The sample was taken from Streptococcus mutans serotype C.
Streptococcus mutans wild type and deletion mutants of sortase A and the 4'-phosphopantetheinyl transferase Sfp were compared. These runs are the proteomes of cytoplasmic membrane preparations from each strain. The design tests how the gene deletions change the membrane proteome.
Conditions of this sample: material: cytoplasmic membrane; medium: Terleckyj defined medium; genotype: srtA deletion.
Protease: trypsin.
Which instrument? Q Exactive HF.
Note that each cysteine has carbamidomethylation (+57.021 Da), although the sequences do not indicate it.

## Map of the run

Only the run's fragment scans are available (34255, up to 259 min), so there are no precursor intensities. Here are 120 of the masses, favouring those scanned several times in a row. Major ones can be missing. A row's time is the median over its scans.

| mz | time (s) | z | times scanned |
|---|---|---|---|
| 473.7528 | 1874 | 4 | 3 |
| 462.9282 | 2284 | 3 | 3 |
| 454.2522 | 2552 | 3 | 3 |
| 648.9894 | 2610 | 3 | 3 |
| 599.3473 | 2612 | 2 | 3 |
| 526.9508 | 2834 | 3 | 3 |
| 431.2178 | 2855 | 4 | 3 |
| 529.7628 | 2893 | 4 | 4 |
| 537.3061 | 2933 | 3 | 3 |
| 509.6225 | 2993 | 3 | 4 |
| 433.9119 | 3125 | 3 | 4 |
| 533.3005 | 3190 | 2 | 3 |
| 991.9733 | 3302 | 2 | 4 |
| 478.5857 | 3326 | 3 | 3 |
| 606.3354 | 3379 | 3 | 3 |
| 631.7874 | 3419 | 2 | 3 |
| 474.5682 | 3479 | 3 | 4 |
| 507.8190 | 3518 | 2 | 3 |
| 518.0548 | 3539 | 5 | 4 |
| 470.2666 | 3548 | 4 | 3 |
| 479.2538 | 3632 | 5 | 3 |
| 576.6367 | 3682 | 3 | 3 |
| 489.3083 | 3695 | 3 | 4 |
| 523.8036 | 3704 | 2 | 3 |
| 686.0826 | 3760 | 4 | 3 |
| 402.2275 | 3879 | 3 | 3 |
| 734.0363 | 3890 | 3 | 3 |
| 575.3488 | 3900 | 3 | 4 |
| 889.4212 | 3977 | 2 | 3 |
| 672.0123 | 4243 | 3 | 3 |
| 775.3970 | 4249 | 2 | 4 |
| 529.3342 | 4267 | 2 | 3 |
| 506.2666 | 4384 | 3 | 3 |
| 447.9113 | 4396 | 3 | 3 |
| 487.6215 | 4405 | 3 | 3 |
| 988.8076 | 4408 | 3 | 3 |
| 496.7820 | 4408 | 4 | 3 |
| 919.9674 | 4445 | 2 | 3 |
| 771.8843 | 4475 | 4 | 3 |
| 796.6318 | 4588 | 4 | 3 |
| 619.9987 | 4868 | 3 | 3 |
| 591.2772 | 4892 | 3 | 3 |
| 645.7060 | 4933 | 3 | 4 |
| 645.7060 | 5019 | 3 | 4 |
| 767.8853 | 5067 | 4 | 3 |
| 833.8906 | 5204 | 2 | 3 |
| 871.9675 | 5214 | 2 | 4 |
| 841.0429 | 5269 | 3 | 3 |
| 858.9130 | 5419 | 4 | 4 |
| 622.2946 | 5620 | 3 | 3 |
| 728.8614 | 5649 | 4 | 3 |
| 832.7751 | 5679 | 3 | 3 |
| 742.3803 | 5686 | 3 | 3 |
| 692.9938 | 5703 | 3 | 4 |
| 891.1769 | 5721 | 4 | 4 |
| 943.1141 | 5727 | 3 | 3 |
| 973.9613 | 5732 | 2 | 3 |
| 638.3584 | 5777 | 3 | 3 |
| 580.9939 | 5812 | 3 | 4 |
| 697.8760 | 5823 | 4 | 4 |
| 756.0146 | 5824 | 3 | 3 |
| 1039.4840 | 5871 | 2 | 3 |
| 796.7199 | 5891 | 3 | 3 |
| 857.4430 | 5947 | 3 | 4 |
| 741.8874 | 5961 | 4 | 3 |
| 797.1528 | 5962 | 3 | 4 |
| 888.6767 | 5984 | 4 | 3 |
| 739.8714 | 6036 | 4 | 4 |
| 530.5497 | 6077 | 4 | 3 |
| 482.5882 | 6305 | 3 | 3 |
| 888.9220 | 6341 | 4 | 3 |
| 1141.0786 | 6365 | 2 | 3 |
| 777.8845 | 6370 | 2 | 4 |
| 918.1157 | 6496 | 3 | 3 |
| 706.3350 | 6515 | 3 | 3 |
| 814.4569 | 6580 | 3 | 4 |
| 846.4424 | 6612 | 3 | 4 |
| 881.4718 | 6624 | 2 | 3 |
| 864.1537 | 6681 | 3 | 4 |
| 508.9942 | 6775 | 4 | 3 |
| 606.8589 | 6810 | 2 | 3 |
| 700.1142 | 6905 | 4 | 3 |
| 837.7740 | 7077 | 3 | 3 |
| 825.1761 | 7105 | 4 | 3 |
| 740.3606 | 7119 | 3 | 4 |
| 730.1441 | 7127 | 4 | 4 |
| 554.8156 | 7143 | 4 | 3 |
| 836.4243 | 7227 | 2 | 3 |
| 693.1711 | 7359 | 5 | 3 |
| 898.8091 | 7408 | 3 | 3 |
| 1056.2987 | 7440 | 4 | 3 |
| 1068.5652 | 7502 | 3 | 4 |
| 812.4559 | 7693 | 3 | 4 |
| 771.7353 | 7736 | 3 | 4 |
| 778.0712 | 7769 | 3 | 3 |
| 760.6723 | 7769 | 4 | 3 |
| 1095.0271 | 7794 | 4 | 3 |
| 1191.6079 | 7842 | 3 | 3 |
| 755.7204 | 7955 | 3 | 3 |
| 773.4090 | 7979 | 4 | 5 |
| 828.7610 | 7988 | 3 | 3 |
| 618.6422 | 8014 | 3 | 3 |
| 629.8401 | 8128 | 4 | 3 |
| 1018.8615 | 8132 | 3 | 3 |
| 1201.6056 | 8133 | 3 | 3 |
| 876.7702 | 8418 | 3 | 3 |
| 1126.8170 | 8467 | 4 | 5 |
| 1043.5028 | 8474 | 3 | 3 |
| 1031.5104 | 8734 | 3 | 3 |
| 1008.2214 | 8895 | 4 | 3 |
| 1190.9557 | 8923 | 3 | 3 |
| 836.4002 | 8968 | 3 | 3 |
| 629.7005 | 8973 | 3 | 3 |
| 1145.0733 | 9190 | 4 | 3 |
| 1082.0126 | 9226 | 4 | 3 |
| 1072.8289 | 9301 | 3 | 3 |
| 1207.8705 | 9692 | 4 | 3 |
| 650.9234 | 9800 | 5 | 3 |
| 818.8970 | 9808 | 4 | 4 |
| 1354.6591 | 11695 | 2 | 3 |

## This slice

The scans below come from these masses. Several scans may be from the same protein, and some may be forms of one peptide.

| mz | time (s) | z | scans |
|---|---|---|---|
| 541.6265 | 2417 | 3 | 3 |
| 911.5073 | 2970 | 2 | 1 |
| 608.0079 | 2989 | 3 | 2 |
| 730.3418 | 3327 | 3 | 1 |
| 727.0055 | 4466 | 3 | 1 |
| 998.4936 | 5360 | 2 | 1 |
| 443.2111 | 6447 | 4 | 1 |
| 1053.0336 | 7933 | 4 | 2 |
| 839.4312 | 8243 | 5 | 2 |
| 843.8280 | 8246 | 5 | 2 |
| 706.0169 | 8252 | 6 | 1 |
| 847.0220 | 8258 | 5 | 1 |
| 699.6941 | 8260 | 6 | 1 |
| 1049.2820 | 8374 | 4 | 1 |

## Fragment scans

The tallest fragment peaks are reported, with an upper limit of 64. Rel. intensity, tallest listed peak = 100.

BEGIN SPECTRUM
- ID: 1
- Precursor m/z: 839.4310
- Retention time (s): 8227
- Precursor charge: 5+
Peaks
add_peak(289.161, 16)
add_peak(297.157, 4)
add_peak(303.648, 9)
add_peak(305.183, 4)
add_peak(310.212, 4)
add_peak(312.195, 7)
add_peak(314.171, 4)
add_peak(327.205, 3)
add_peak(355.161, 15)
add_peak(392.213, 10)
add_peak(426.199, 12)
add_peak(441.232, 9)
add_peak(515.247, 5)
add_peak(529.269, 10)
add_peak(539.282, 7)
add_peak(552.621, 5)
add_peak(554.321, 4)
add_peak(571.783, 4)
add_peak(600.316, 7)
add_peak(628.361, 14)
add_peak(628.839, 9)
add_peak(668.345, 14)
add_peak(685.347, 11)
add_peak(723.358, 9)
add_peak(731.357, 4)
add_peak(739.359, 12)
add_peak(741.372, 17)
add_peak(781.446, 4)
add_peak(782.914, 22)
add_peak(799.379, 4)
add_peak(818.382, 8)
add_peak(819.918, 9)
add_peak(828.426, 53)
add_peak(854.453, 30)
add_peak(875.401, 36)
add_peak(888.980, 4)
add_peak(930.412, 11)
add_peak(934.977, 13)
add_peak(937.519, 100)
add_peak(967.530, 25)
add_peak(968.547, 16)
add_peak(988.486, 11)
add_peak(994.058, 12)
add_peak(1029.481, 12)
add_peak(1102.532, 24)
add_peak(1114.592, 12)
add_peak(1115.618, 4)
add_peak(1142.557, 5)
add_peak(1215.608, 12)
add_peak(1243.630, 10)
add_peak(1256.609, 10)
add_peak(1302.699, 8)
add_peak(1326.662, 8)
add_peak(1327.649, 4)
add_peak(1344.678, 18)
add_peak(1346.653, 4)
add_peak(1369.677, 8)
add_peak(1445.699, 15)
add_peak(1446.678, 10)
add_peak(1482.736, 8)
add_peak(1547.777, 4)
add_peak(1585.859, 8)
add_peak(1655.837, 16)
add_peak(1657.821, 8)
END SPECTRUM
Candidates, best first: {"FGNTHALILFETPQEALEAIEGGVPITELNIGSMAHSTGK": "90%"}
Marked peaks:
- 828.426: y16(2+)
- 875.401: y9
- 854.453: b8
- 967.530: b9
- 1102.532: y11
- 1344.678: b12
- 741.372: b7
- 1655.837: y16
- 1445.699: y14
- 355.161: int. PQE
- 934.977: y19(2+)
- 426.199: int. PQEA
- 1215.608: y12
- 1114.592: b10
- 988.486: y10
- 529.269: y5
- 1243.630: b11
- 392.213: y4
- 441.232: int. PITE
- 819.918: y16-NH3(2+)
- 723.358: y14(2+)
- 818.382: y8
- 1326.662: b12-H2O
- 600.316: y6
- 539.282: int. PQEAL
- 552.621: y16(3+)
- 1327.649: b12-NH3
- 305.183: y3
- 310.212: int. VPI
- 554.321: int. PITEL
- 314.171: int. EAL
- 731.357: y7

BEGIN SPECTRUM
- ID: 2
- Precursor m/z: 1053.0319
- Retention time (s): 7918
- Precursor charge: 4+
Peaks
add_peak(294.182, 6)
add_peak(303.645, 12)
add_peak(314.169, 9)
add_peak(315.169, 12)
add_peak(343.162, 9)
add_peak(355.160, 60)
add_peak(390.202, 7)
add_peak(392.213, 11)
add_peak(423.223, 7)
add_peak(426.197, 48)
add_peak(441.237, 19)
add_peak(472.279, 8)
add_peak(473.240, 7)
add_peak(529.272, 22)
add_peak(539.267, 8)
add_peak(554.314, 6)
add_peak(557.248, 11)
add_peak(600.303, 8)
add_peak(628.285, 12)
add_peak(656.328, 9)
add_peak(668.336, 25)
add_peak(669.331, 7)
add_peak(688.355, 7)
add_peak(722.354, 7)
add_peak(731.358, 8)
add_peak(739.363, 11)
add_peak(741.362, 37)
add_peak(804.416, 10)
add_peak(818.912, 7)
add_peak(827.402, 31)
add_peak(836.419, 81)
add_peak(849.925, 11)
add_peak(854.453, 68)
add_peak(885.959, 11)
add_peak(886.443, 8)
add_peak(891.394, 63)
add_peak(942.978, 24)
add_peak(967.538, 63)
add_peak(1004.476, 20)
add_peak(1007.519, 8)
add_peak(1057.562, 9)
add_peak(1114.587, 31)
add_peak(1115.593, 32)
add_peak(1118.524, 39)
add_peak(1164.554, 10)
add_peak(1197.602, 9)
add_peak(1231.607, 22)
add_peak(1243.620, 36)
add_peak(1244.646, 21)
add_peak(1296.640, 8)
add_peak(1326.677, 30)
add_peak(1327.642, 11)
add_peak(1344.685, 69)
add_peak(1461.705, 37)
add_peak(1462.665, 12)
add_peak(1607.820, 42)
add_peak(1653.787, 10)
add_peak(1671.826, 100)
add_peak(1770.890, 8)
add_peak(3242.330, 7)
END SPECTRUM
Relative to scan 1, the neutral mass is about 15.98 Da heavier. The peaks in common include that scan's b7, b8, b9, b10, b12, y4, y5 and y6. Shifted by that mass: scan 1's y9 to 891.394, y10 to 1004.476, y11 to 1118.524, y12 to 1231.607, y14 to 1461.705.
Candidates, best first: {"FGNTHALILFETPQEALEAIEGGVPITELNIGSM(+15.99)AHSTGK": "99%"}
Marked peaks:
- 1671.826: y16
- 836.419: y16(2+)
- 1344.685: b12
- 854.453: b8
- 967.538: b9
- 891.394: y9
- 355.160: int. PQE
- 426.197: int. PQEA
- 1118.524: y11
- 741.362: b7
- 1461.705: y14
- 1115.593: b10 isotope
- 1114.587: b10
- 827.402: y16-H2O(2+)
- 1326.677: b12-H2O
- 942.978: y19(2+)
- 1231.607: y12
- 529.272: y5
- 1004.476: y10
- 628.285: b6
- 392.213: y4
- 1327.642: b12-NH3
- 557.248: b5
- 849.925: b15(2+)
- 885.959: y17(2+)
- 804.416: y16-CH4SO(2+)
- 343.162: int. EGGV
- 314.169: int. EAL
- 600.303: y6
- 1770.890: y17
- 1007.519: y20(2+)
- 731.358: y14(2+)
- 722.354: y14-H2O(2+)
- 390.202: int. LFE
- 554.314: int. PITEL

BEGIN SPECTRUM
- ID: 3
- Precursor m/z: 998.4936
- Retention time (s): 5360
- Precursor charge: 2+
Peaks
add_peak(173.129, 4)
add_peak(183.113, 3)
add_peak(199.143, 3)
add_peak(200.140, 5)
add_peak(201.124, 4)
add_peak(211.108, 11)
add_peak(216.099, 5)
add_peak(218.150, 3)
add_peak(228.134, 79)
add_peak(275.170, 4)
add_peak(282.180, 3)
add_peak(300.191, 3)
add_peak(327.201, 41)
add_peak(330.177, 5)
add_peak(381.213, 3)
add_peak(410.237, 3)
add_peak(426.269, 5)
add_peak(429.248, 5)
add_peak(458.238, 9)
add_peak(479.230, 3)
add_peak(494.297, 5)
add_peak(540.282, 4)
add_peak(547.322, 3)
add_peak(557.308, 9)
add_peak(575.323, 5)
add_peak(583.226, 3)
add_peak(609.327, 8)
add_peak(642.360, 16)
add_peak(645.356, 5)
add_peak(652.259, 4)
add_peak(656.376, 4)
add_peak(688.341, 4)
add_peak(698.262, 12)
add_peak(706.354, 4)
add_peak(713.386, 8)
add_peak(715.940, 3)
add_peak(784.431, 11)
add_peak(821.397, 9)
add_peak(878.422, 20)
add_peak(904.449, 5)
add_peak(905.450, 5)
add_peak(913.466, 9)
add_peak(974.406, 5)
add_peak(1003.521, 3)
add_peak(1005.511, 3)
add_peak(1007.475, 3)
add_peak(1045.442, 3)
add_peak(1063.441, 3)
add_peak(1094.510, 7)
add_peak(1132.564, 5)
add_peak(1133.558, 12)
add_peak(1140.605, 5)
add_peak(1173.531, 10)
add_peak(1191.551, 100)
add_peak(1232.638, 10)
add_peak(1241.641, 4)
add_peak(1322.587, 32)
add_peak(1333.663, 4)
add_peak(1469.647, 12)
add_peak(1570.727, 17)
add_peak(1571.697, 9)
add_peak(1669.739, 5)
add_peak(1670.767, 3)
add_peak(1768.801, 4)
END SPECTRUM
Candidates, best first: {"VQVVTFMPSEGPDDLYAK": "99%"}
Marked peaks:
- 1191.551: y11
- 228.134: b2
- 327.201: b3
- 1322.587: y12
- 878.422: y8
- 1570.727: y14
- 1469.647: y13
- 211.108: b2-NH3
- 1173.531: y11-H2O
- 821.397: y7
- 609.327: y5
- 1094.510: y10
- 426.269: b4
- 200.140: a2
- 494.297: y4
- 201.124: y2-NH3
- 706.354: y6-H2O
- 656.376: b6-H2O
- 282.180: int. VVT-H2O
- 381.213: y3
- 300.191: int. VVT
- 1007.475: y9
- 199.143: int. VV
- 479.230: int. VTFM
- 218.150: y2
Probable second peptide in the scan: SENTDDTVEVMQAALDGAK (2+), giving y3 275.170, y7 645.356, y9 904.449, y10 1003.521, y11 1132.564

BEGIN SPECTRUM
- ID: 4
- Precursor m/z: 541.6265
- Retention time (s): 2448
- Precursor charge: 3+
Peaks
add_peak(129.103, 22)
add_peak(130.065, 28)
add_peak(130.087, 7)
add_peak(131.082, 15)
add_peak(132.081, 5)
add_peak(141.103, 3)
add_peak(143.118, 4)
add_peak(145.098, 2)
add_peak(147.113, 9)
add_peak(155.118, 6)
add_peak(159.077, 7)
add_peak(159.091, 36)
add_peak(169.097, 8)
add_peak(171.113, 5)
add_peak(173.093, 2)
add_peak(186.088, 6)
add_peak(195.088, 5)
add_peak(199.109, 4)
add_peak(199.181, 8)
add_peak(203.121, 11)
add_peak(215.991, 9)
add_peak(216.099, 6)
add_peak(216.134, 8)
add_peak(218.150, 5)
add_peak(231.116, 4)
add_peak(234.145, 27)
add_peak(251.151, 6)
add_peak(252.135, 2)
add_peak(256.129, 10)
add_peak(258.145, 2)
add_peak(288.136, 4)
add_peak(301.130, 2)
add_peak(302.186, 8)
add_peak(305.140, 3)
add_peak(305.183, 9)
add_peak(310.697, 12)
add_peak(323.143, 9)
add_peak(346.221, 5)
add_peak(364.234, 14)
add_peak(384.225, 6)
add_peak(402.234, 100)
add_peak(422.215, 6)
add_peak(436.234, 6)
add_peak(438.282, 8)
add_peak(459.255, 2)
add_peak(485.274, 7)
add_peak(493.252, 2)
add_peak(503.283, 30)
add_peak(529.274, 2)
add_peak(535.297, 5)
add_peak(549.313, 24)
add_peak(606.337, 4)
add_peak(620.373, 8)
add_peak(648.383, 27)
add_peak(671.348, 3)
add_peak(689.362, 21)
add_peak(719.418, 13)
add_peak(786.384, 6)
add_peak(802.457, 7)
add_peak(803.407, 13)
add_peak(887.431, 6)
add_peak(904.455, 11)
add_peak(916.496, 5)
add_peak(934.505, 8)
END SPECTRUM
Candidates, best first: {"LLHGQVATNWTPASK": "99%"}
Marked peaks:
- 402.234: y4
- 159.091: immonium W
- 503.283: y5
- 648.383: b6
- 234.145: y2
- 549.313: b5
- 129.103: y1-H2O
- 689.362: y6
- 131.082: int. AS-CO
- 364.234: b3
- 719.418: b7
- 803.407: y7
- 904.455: y8
- 256.129: int. PAS
- 305.183: y3
- 147.113: y1
- 934.505: b9
- 216.134: y2-H2O
- 169.097: int. PA
- 199.181: a2
- 802.457: b8-H2O
- 159.077: int. AS
- 130.087: y1-NH3
- 485.274: y5-H2O
- 186.088: int. GQ
- 786.384: y7-NH3
- 216.099: int. TN
- 422.215: int. HGQV
- 887.431: y8-NH3
- 436.234: int. LHGQ
- 251.151: int. LH
- 384.225: y4-H2O
- 916.496: b9-H2O
- 346.221: b3-H2O
- 195.088: int. HG
- 171.113: int. VA
- 143.118: int. VA-CO
- 199.109: int. TP
- 288.136: int. WT
- 671.348: y6-H2O
- 141.103: int. PA-CO
- 145.098: int. AT-CO
- 301.130: int. NW
- 173.093: int. AT
- 529.274: y10-NH3(2+)

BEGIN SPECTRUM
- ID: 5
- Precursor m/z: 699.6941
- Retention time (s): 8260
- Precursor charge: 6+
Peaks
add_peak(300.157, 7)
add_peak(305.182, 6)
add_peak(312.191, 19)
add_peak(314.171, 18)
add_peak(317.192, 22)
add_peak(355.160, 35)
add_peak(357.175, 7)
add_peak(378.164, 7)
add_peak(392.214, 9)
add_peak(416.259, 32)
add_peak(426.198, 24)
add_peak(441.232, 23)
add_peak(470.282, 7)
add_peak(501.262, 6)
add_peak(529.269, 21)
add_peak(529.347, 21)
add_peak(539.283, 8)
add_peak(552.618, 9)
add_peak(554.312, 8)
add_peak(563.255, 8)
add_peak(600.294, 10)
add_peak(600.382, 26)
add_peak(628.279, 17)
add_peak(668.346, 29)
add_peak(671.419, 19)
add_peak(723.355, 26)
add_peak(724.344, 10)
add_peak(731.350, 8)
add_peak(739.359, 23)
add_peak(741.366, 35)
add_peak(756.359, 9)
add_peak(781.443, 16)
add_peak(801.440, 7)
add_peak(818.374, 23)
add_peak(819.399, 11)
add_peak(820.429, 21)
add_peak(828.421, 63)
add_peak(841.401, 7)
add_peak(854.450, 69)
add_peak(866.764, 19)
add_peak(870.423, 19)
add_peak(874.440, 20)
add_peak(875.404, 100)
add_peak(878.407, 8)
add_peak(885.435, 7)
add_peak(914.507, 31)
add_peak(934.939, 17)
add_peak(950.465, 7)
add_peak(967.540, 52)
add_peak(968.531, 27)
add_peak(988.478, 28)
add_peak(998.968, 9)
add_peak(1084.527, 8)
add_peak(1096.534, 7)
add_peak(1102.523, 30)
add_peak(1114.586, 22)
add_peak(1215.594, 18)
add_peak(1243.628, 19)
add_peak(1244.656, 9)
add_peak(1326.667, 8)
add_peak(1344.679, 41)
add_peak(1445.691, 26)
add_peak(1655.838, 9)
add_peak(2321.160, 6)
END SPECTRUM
Same neutral mass as scan 1, in a different charge state. Shared peaks include scan 1's y10, y11, y12, y14, y14(2+), y16, y16(2+) and y16(3+).
Candidates, best first: {"FGNTHALILFETPQEALEAIEGGVPITELNIGSMAHSTGK": "90%"}
Marked peaks:
- 875.404: y9
- 854.450: b8
- 828.421: y16(2+)
- 967.540: b9
- 1344.679: b12
- 355.160: int. PQE
- 741.366: b7
- 1102.523: y11
- 988.478: y10
- 1445.691: y14
- 723.355: y14(2+)
- 426.198: int. PQEA
- 818.374: y8
- 441.232: int. PITE
- 1114.586: b10
- 529.269: y5
- 312.191: int. PIT
- 1243.628: b11
- 1215.594: y12
- 314.171: int. EAL
- 628.279: b6
- 819.399: y16-H2O(2+)
- 600.294: y6
- 724.344: b7-NH3
- 392.214: y4
- 1655.838: y16
- 552.618: y16(3+)
- 731.350: y7
- 1326.667: b12-H2O
- 554.312: int. PITEL
- 1084.527: y11-H2O
- 539.283: int. PQEAL
- 357.175: y7-H2O(2+)
- 885.435: b16(2+)
- 950.465: y28(3+)
- 378.164: int. FET
- 841.401: b15-NH3(2+)
- 305.182: y3

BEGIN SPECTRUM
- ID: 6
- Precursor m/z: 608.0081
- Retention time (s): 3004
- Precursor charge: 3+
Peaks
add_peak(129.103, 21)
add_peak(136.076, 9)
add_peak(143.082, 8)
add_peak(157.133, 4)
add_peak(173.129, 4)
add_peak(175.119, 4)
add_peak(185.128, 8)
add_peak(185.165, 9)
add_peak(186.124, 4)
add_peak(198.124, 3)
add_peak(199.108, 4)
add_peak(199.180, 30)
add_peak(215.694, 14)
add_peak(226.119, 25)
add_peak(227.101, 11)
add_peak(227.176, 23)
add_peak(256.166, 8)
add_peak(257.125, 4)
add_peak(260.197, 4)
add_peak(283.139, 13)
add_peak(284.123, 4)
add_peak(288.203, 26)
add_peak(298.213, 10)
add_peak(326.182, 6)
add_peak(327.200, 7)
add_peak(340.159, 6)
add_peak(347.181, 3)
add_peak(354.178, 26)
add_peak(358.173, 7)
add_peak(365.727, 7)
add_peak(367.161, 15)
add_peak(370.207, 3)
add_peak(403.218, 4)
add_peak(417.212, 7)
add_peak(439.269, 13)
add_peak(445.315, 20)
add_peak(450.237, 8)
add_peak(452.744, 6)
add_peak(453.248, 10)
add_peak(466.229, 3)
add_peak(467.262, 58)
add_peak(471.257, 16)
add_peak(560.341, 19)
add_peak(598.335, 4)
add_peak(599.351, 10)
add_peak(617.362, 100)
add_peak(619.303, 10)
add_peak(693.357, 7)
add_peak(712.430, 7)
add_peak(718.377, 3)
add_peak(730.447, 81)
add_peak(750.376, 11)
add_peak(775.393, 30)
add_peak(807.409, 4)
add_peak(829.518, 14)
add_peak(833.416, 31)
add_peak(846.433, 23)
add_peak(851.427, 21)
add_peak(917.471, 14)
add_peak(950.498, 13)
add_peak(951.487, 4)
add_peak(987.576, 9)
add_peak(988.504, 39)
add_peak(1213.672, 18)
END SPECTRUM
Candidates, best first: {"AAPQGAIPEGTVIGDGKLK": "99%"}
Marked peaks:
- 617.362: y6
- 730.447: y7
- 467.262: int. PQGAI
- 354.178: int. APQG
- 129.103: y1-H2O
- 445.315: y4
- 560.341: y5
- 1213.672: y12
- 829.518: y8
- 283.139: int. PQG
- 599.351: y6-H2O
- 987.576: y10
- 143.082: b2
- 358.173: int. GDGK
- 712.430: y7-H2O
- 365.727: y7(2+)
- 257.125: int. QGA
- 260.197: y2
- 284.123: int. PEG
- 598.335: y12-H2O(2+)
- 370.207: int. QGAI

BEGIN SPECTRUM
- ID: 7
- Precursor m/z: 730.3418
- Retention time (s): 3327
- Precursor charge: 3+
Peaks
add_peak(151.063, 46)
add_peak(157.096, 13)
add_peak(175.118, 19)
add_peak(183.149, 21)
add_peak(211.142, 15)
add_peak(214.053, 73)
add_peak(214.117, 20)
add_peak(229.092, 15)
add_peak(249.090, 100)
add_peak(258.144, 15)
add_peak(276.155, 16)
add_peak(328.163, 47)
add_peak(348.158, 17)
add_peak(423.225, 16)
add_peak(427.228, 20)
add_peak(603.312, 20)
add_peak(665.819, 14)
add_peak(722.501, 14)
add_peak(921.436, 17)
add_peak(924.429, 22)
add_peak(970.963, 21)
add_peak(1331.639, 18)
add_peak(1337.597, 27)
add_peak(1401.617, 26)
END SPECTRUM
Candidates, best first: {"TM(+15.99)VNNVISM(+15.99)DKDDVATFEK": "90%"}
Marked peaks:
- 249.090: b2
- 328.163: int. VNN
- 1401.617: y12
- 924.429: y8
- 970.963: y17(2+)
- 427.228: int. VNNV
- 921.436: y16(2+)
- 348.158: b3
- 423.225: y3
- 276.155: y2
- 258.144: y2-H2O

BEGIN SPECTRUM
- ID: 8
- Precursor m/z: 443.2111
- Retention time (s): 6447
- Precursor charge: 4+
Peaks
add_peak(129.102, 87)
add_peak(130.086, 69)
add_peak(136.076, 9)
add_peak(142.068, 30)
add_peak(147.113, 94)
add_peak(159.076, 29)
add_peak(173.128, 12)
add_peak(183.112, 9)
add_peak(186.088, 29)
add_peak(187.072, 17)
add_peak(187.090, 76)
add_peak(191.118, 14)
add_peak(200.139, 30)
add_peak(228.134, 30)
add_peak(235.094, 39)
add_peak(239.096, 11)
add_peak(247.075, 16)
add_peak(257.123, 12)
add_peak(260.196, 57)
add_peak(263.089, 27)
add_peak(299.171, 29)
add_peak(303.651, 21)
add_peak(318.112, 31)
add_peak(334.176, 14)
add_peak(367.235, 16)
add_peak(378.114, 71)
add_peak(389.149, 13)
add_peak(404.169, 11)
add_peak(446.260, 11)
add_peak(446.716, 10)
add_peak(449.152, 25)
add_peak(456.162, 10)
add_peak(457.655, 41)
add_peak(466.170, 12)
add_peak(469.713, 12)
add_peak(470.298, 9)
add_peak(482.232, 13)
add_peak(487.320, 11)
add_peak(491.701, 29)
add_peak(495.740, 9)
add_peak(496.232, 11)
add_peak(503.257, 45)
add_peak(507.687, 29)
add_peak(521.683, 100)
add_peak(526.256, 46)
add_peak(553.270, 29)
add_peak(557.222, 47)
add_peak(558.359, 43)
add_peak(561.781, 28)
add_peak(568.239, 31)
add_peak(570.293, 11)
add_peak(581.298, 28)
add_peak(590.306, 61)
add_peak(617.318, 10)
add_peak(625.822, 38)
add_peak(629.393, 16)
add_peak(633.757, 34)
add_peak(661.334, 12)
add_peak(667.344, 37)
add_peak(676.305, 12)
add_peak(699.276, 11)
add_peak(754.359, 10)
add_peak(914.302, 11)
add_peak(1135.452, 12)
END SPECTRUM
Candidates, best first: {"MMDAAAGVEQVAANIIK and a calcium ion in place of two protons (+37.947 Da), position not fixed by the fragments": "90%"}
Marked peaks:
- 147.113: y1
- 129.102: y1-H2O
- 378.114: b3
- 130.086: y1-NH3
- 590.306: y11(2+)
- 260.196: y2
- 503.257: y9-H2O(2+)
- 558.359: y5
- 235.094: a2
- 625.822: y12(2+)
- 318.112: int. MDA
- 228.134: int. AGV
- 299.171: int. QVA
- 581.298: y11-H2O(2+)
- 263.089: b2
- 449.152: b4
- 629.393: y6
- 389.149: int. MDAA
- 257.123: int. AAN
- 661.334: y13(2+)
- 914.302: b9
- 487.320: y4
- 617.318: y12-NH3(2+)
- 470.298: y4-NH3

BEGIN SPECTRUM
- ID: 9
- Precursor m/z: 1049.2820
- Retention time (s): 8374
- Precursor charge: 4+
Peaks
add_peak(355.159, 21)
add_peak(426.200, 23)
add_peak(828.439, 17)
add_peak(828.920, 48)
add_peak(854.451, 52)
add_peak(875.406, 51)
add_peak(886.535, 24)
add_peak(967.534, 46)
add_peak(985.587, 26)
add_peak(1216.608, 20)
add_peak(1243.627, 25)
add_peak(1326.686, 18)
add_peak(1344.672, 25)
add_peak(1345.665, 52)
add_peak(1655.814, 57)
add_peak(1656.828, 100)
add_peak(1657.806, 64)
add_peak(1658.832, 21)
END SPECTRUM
Against scan 5, this peptide measures about 0.98 Da heavier. Recurring here: scan 5's b8, b9, b11, b12 and y9. Shifted by that mass, divided by the ion's charge: that scan's y16 to 1656.828, y16(2+) to 828.920.
Candidates, best first: {"FGNTHALILFETPQEALEAIEGGVPITELN(+0.98)IGSMAHSTGK": "55%"}
Marked peaks:
- 1656.828: y16
- 1345.665: y13
- 854.451: b8
- 875.406: y9
- 828.920: y16(2+)
- 967.534: b9
- 1344.672: b12
- 1243.627: b11
- 426.200: int. PQEA
- 355.159: int. PQE
- 1216.608: y12
- 1326.686: b12-H2O

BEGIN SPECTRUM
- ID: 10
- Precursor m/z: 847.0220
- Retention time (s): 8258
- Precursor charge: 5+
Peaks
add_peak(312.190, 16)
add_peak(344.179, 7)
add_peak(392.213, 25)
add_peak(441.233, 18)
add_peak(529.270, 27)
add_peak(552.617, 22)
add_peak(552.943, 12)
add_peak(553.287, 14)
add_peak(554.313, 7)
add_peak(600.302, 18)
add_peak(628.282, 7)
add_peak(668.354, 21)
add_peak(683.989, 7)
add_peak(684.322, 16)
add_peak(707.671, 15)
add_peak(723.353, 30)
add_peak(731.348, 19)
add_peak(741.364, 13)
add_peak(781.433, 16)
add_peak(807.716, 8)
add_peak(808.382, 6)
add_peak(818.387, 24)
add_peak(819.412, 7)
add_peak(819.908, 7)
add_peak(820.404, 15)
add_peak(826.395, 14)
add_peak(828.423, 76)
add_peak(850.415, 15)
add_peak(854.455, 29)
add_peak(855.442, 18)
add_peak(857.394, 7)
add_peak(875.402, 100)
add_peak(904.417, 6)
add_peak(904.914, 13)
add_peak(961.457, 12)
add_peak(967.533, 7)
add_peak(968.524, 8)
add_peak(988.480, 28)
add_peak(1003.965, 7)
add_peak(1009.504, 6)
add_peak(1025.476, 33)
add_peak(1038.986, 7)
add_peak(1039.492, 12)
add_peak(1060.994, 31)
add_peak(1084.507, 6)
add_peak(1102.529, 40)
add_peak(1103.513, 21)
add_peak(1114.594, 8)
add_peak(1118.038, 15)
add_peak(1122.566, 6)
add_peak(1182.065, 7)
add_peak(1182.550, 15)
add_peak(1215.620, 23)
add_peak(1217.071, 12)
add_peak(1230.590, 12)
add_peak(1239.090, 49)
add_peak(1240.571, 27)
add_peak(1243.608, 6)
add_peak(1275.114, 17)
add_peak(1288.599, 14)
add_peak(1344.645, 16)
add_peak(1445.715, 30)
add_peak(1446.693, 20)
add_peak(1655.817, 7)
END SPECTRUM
Against scan 5, this peptide measures about 37.95 Da heavier. The peaks in common include that scan's y10, y11, y12, y14, y14(2+), y16, y16(2+) and y16(3+). Shifted by that mass, divided by the ion's charge: scan 5's b16(2+) to 904.417.
Candidates, best first: {"FGNTHALILFETPQEALEAIEGGVPITELNIGSMAHSTGK plus a calcium ion in place of two protons (+37.947 Da), site not determined": "90%"}
Marked peaks:
- 875.402: y9
- 828.423: y16(2+)
- 1239.090: b23(2+)
- 1102.529: y11
- 1025.476: b18(2+)
- 1060.994: b19(2+)
- 723.353: y14(2+)
- 1445.715: y14
- 854.455: b8
- 988.480: y10
- 529.270: y5
- 392.213: y4
- 818.387: y8
- 1215.620: y12
- 552.617: y16(3+)
- 668.354: int. PITELN
- 731.348: y7
- 441.233: int. PITE
- 600.302: y6
- 1344.645: y13
- 312.190: int. PIT
- 1288.599: b24(2+)
- 741.364: b7
- 904.914: b16(2+) isotope
- 1230.590: b23-NH3(2+)
- 1114.594: b10
- 819.908: y16-NH3(2+)
- 967.533: b9
- 554.313: int. PITEL
- 857.394: y9-H2O
- 628.282: b6
- 344.179: int. ITE
- 1655.817: y16
- 819.412: y16-H2O(2+)
- 1182.065: b21(2+)
- 904.417: b16(2+)
- 1084.507: y11-H2O

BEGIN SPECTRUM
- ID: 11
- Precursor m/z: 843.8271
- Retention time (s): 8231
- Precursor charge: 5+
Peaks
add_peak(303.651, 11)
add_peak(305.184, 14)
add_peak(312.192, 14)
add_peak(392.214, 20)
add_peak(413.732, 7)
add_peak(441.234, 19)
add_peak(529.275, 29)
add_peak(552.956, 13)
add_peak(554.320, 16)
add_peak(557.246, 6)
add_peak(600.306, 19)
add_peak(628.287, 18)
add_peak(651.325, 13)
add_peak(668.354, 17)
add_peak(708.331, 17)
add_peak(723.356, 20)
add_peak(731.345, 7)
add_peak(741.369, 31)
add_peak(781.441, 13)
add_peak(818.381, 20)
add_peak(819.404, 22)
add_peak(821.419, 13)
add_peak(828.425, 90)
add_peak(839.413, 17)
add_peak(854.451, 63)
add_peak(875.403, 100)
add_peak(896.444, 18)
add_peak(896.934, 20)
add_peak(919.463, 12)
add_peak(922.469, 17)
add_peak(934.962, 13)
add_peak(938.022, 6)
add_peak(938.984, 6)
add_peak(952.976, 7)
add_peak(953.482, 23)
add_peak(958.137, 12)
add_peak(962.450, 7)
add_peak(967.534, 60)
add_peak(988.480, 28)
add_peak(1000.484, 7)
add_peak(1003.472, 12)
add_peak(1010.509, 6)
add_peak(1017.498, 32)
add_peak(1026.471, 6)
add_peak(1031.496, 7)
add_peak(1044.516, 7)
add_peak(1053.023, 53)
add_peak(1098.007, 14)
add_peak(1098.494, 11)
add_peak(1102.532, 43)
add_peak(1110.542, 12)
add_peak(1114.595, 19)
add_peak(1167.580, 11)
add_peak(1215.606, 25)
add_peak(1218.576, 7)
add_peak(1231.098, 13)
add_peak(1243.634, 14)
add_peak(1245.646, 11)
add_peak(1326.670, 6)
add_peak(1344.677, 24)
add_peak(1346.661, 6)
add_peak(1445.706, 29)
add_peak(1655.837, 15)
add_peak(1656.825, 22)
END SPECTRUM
Relative to scan 5, this peptide measures about 21.98 Da heavier. Shared peaks include that scan's y9, y10, y11, y12, y14, y14(2+), y16 and y16(2+). Moved by the same mass, divided by the ion's charge: that scan's b16(2+) to 896.444.
Candidates, best first: {"FGNTHALILFETPQEALEAIEGGVPITELNIGSMAHSTGK with a sodium ion in place of a proton (+21.982 Da); the site is not settled": "90%"}
Marked peaks:
- 875.403: y9
- 828.425: y16(2+)
- 854.451: b8
- 967.534: b9
- 1053.023: b19(2+)
- 1102.532: y11
- 1017.498: b18(2+)
- 741.369: b7
- 1445.706: y14
- 529.275: y5
- 988.480: y10
- 1215.606: y12
- 1344.677: b12
- 819.404: y16-H2O(2+)
- 392.214: y4
- 723.356: y14(2+)
- 818.381: y8
- 600.306: y6
- 441.234: int. PITE
- 1114.595: b10
- 896.444: b16(2+)
- 628.287: b6
- 554.320: int. PITEL
- 1655.837: y16
- 312.192: int. PIT
- 305.184: y3
- 1243.634: b11
- 1231.098: b23(2+)
- 934.962: y19(2+)
- 1044.516: b19-NH3(2+)
- 952.976: b17(2+)
- 731.345: y7
- 1326.670: b12-H2O
- 557.246: b5

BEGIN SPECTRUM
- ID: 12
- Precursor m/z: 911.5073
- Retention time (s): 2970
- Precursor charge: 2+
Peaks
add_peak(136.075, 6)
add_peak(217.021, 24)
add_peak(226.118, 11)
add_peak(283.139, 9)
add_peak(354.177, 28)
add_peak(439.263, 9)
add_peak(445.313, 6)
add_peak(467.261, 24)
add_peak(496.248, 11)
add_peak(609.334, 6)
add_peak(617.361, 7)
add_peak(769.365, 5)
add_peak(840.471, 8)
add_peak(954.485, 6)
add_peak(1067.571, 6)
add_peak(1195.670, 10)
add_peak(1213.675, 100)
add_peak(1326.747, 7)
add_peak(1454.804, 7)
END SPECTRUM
Same neutral mass as scan 6, in a different charge state. Shared peaks include that scan's y4, y6 and y12.
Candidates, best first: {"AAPQGAIPEGTVIGDGKLK": "90%"}
Marked peaks:
- 1213.675: y12
- 354.177: int. APQG
- 467.261: int. PQGAI
- 226.118: int. PQ
- 496.248: b6
- 1195.670: y12-H2O
- 283.139: int. PQG
- 840.471: y17(2+)
- 1326.747: y13
- 1454.804: y15
- 617.361: y6
- 609.334: b7
- 445.313: y4

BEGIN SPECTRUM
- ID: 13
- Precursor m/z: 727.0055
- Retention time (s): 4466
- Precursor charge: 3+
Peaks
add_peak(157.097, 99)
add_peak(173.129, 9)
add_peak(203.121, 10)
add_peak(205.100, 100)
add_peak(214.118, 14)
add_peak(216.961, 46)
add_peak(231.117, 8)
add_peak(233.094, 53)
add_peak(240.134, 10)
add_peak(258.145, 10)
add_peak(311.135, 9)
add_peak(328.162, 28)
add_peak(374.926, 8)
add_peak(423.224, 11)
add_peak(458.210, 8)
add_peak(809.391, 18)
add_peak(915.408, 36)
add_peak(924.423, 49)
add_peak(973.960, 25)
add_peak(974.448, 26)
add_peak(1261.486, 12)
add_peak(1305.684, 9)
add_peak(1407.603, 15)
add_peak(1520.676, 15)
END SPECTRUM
Candidates, best first: {"TMVNNVISMDKDDVATFEK, carrying a sodium ion in place of a proton (+21.982 Da) at an undetermined site": "40%"}
Marked peaks:
- 205.100: a2
- 233.094: b2
- 924.423: y8
- 915.408: y16-H2O(2+)
- 328.162: int. VNN
- 973.960: y17(2+)
- 809.391: y7
- 1407.603: y12
- 1520.676: y13
- 214.118: int. VN
- 423.224: y3
- 203.121: int. MV-CO
- 258.145: y2-H2O
- 231.117: int. MV

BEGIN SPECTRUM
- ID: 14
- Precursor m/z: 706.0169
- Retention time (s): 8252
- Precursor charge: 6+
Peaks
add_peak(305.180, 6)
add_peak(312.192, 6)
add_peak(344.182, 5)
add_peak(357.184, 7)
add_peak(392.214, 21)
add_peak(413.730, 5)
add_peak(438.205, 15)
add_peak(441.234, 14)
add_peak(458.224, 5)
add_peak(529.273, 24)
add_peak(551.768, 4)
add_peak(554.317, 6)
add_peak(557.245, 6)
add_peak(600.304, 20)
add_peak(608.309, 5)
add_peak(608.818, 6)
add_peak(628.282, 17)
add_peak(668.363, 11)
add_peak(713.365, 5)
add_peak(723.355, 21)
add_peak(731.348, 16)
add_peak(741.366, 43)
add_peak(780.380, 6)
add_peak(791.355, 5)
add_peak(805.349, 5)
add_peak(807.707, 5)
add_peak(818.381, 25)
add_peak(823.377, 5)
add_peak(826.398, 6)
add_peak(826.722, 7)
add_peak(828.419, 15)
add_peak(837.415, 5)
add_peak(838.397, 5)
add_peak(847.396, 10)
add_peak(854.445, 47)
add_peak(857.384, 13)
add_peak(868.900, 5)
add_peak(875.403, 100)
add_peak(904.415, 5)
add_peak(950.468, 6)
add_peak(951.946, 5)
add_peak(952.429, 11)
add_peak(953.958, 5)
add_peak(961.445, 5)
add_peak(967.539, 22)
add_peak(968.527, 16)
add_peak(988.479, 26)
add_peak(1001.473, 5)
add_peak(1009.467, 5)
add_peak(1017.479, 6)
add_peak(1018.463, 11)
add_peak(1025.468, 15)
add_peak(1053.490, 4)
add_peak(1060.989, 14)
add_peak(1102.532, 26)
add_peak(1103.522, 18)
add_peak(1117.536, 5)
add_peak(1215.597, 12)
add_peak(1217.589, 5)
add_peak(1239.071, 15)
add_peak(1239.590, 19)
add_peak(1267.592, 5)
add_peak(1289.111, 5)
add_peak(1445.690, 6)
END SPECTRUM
Same neutral mass as scan 10, in a different charge state and at about the same time. The peaks in common include scan 10's y8, y9, y10, y11, y12, y14, y14(2+) and y16(2+).
Candidates, best first: {"FGNTHALILFETPQEALEAIEGGVPITELNIGSMAHSTGK with a calcium ion in place of two protons (+37.947 Da) (unlocalised)": "90%"}
Marked peaks:
- 875.403: y9
- 854.445: b8
- 741.366: b7
- 1102.532: y11
- 988.479: y10
- 818.381: y8
- 529.273: y5
- 967.539: b9
- 723.355: y14(2+)
- 392.214: y4
- 600.304: y6
- 628.282: b6
- 731.348: y7
- 1025.468: b18(2+)
- 438.205: y9(2+)
- 1239.071: b23(2+)
- 828.419: y16(2+)
- 441.234: int. PITE
- 1060.989: b19(2+)
- 857.384: y9-H2O
- 1215.597: y12
- 668.363: int. PITELN
- 305.180: y3
- 557.245: b5
- 950.468: y28(3+)
- 1445.690: y14
- 554.317: int. PITEL
- 312.192: int. PIT
- 344.182: int. ITE
- 458.224: int. TELN
- 1117.536: b20(2+)
- 608.309: y12(2+)
- 837.415: b8-NH3
- 868.900: b15(2+)
- 904.415: b16(2+)
- 951.946: b17-H2O(2+)
- 551.768: y11(2+)

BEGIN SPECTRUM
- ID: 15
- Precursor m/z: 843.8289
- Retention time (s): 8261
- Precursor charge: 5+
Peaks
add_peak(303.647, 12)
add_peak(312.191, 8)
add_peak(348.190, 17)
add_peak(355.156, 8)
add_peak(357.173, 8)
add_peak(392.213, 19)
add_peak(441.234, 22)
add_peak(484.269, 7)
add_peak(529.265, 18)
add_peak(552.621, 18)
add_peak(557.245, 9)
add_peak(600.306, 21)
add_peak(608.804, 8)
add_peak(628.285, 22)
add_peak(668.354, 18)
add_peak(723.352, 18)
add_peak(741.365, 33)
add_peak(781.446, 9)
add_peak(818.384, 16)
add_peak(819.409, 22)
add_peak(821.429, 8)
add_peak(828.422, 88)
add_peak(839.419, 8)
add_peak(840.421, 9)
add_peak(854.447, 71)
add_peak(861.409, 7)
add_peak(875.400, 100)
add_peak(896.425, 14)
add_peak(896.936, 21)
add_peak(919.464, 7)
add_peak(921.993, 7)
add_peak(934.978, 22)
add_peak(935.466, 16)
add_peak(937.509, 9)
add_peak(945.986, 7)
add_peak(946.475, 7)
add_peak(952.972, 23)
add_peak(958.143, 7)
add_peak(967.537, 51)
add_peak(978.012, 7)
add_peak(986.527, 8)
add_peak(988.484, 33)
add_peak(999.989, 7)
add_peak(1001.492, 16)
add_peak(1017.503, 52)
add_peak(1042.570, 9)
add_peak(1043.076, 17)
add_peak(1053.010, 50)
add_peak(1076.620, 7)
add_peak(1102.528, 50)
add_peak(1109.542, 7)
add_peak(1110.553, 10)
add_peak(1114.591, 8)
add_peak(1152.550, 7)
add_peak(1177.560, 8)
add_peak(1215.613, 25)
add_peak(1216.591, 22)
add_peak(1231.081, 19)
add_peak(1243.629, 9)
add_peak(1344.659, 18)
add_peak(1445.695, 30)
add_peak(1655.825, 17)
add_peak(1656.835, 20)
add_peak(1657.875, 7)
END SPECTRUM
Same precursor as scan 11. Recurring here: scan 11's y10, y11, y12, y14, y14(2+), y16, y16(2+) and y19(2+).
Candidates, best first: {"FGNTHALILFETPQEALEAIEGGVPITELNIGSMAHSTGK + a sodium ion in place of a proton (+21.982 Da) (site open)": "90%"}
Marked peaks:
- 875.400: y9
- 828.422: y16(2+)
- 854.447: b8
- 1017.503: b18(2+)
- 967.537: b9
- 1102.528: y11
- 1053.010: b19(2+)
- 741.365: b7
- 988.484: y10
- 1445.695: y14
- 1215.613: y12
- 952.972: b17(2+)
- 819.409: y16-H2O(2+)
- 441.234: int. PITE
- 628.285: b6
- 934.978: y19(2+)
- 600.306: y6
- 1656.835: y16 isotope
- 392.213: y4
- 1231.081: b23(2+)
- 552.621: y16(3+)
- 1344.659: y13
- 529.265: y5
- 668.354: int. PITELN
- 723.352: y14(2+)
- 1655.825: y16
- 818.384: y8
- 896.425: b16(2+)
- 557.245: b5
- 1243.629: b11
- 840.421: precursor-NH3(5+)
- 1114.591: b10
- 357.173: y7-H2O(2+)
- 312.191: int. PIT
- 1109.542: b20(2+)
- 484.269: b9(2+)

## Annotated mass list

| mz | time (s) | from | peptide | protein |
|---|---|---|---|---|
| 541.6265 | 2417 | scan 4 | LLHGQVATNWTPASK | PTS system mannose-specific EIIAB component (A0AAX1K2V9) |
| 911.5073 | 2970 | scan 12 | AAPQGAIPEGTVIGDGKLK | PTS system mannose-specific EIIAB component (A0AAX1K2V9) |
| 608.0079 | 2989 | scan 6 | AAPQGAIPEGTVIGDGKLK | PTS system mannose-specific EIIAB component (A0AAX1K2V9) |
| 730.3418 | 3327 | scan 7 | TM(+15.99)VNNVISM(+15.99)DKDDVATFEK | PTS system mannose-specific EIIAB component (A0AAX1K2V9) |
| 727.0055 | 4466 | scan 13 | TMVNNVISMDKDDVATFEK plus a sodium ion in place of a proton (+21.982 Da), site not determined (only a guess) | PTS system mannose-specific EIIAB component (A0AAX1K2V9), if the peptide is right |
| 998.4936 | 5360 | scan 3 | VQVVTFMPSEGPDDLYAK | PTS system mannose-specific EIIAB component (A0AAX1K2V9) |
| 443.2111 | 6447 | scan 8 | MMDAAAGVEQVAANIIK + a calcium ion in place of two protons (+37.947 Da) (site open) | PTS system mannose-specific EIIAB component (A0AAX1K2V9) |
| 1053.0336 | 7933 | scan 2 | FGNTHALILFETPQEALEAIEGGVPITELNIGSM(+15.99)AHSTGK | PTS system mannose-specific EIIAB component (A0AAX1K2V9) |
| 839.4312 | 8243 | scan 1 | FGNTHALILFETPQEALEAIEGGVPITELNIGSMAHSTGK | PTS system mannose-specific EIIAB component (A0AAX1K2V9) |
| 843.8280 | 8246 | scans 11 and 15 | FGNTHALILFETPQEALEAIEGGVPITELNIGSMAHSTGK with a sodium ion in place of a proton (+21.982 Da) (unlocalised) | PTS system mannose-specific EIIAB component (A0AAX1K2V9) |
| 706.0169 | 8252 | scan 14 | FGNTHALILFETPQEALEAIEGGVPITELNIGSMAHSTGK with a calcium ion in place of two protons (+37.947 Da) (unlocalised) | PTS system mannose-specific EIIAB component (A0AAX1K2V9) |
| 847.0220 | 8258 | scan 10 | FGNTHALILFETPQEALEAIEGGVPITELNIGSMAHSTGK and a calcium ion in place of two protons (+37.947 Da), position not fixed by the fragments | PTS system mannose-specific EIIAB component (A0AAX1K2V9) |
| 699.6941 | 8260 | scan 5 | FGNTHALILFETPQEALEAIEGGVPITELNIGSMAHSTGK | PTS system mannose-specific EIIAB component (A0AAX1K2V9) |
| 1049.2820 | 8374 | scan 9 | FGNTHALILFETPQEALEAIEGGVPITELN(+0.98)IGSMAHSTGK (uncertain) | PTS system mannose-specific EIIAB component (A0AAX1K2V9), if the peptide is right |

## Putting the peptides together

- Scans 1, 2, 3, 4, 5, 6, 7, 8, 10, 11, 12, 14 and 15: 6 peptides of PTS system mannose-specific EIIAB component (IGS65_009095, A0AAX1K2V9). These scans cover residues 31-48, 108-124, 151-169, 179-193 and 241-299 of its 330 residues. Scans 9 and 13 may belong here too.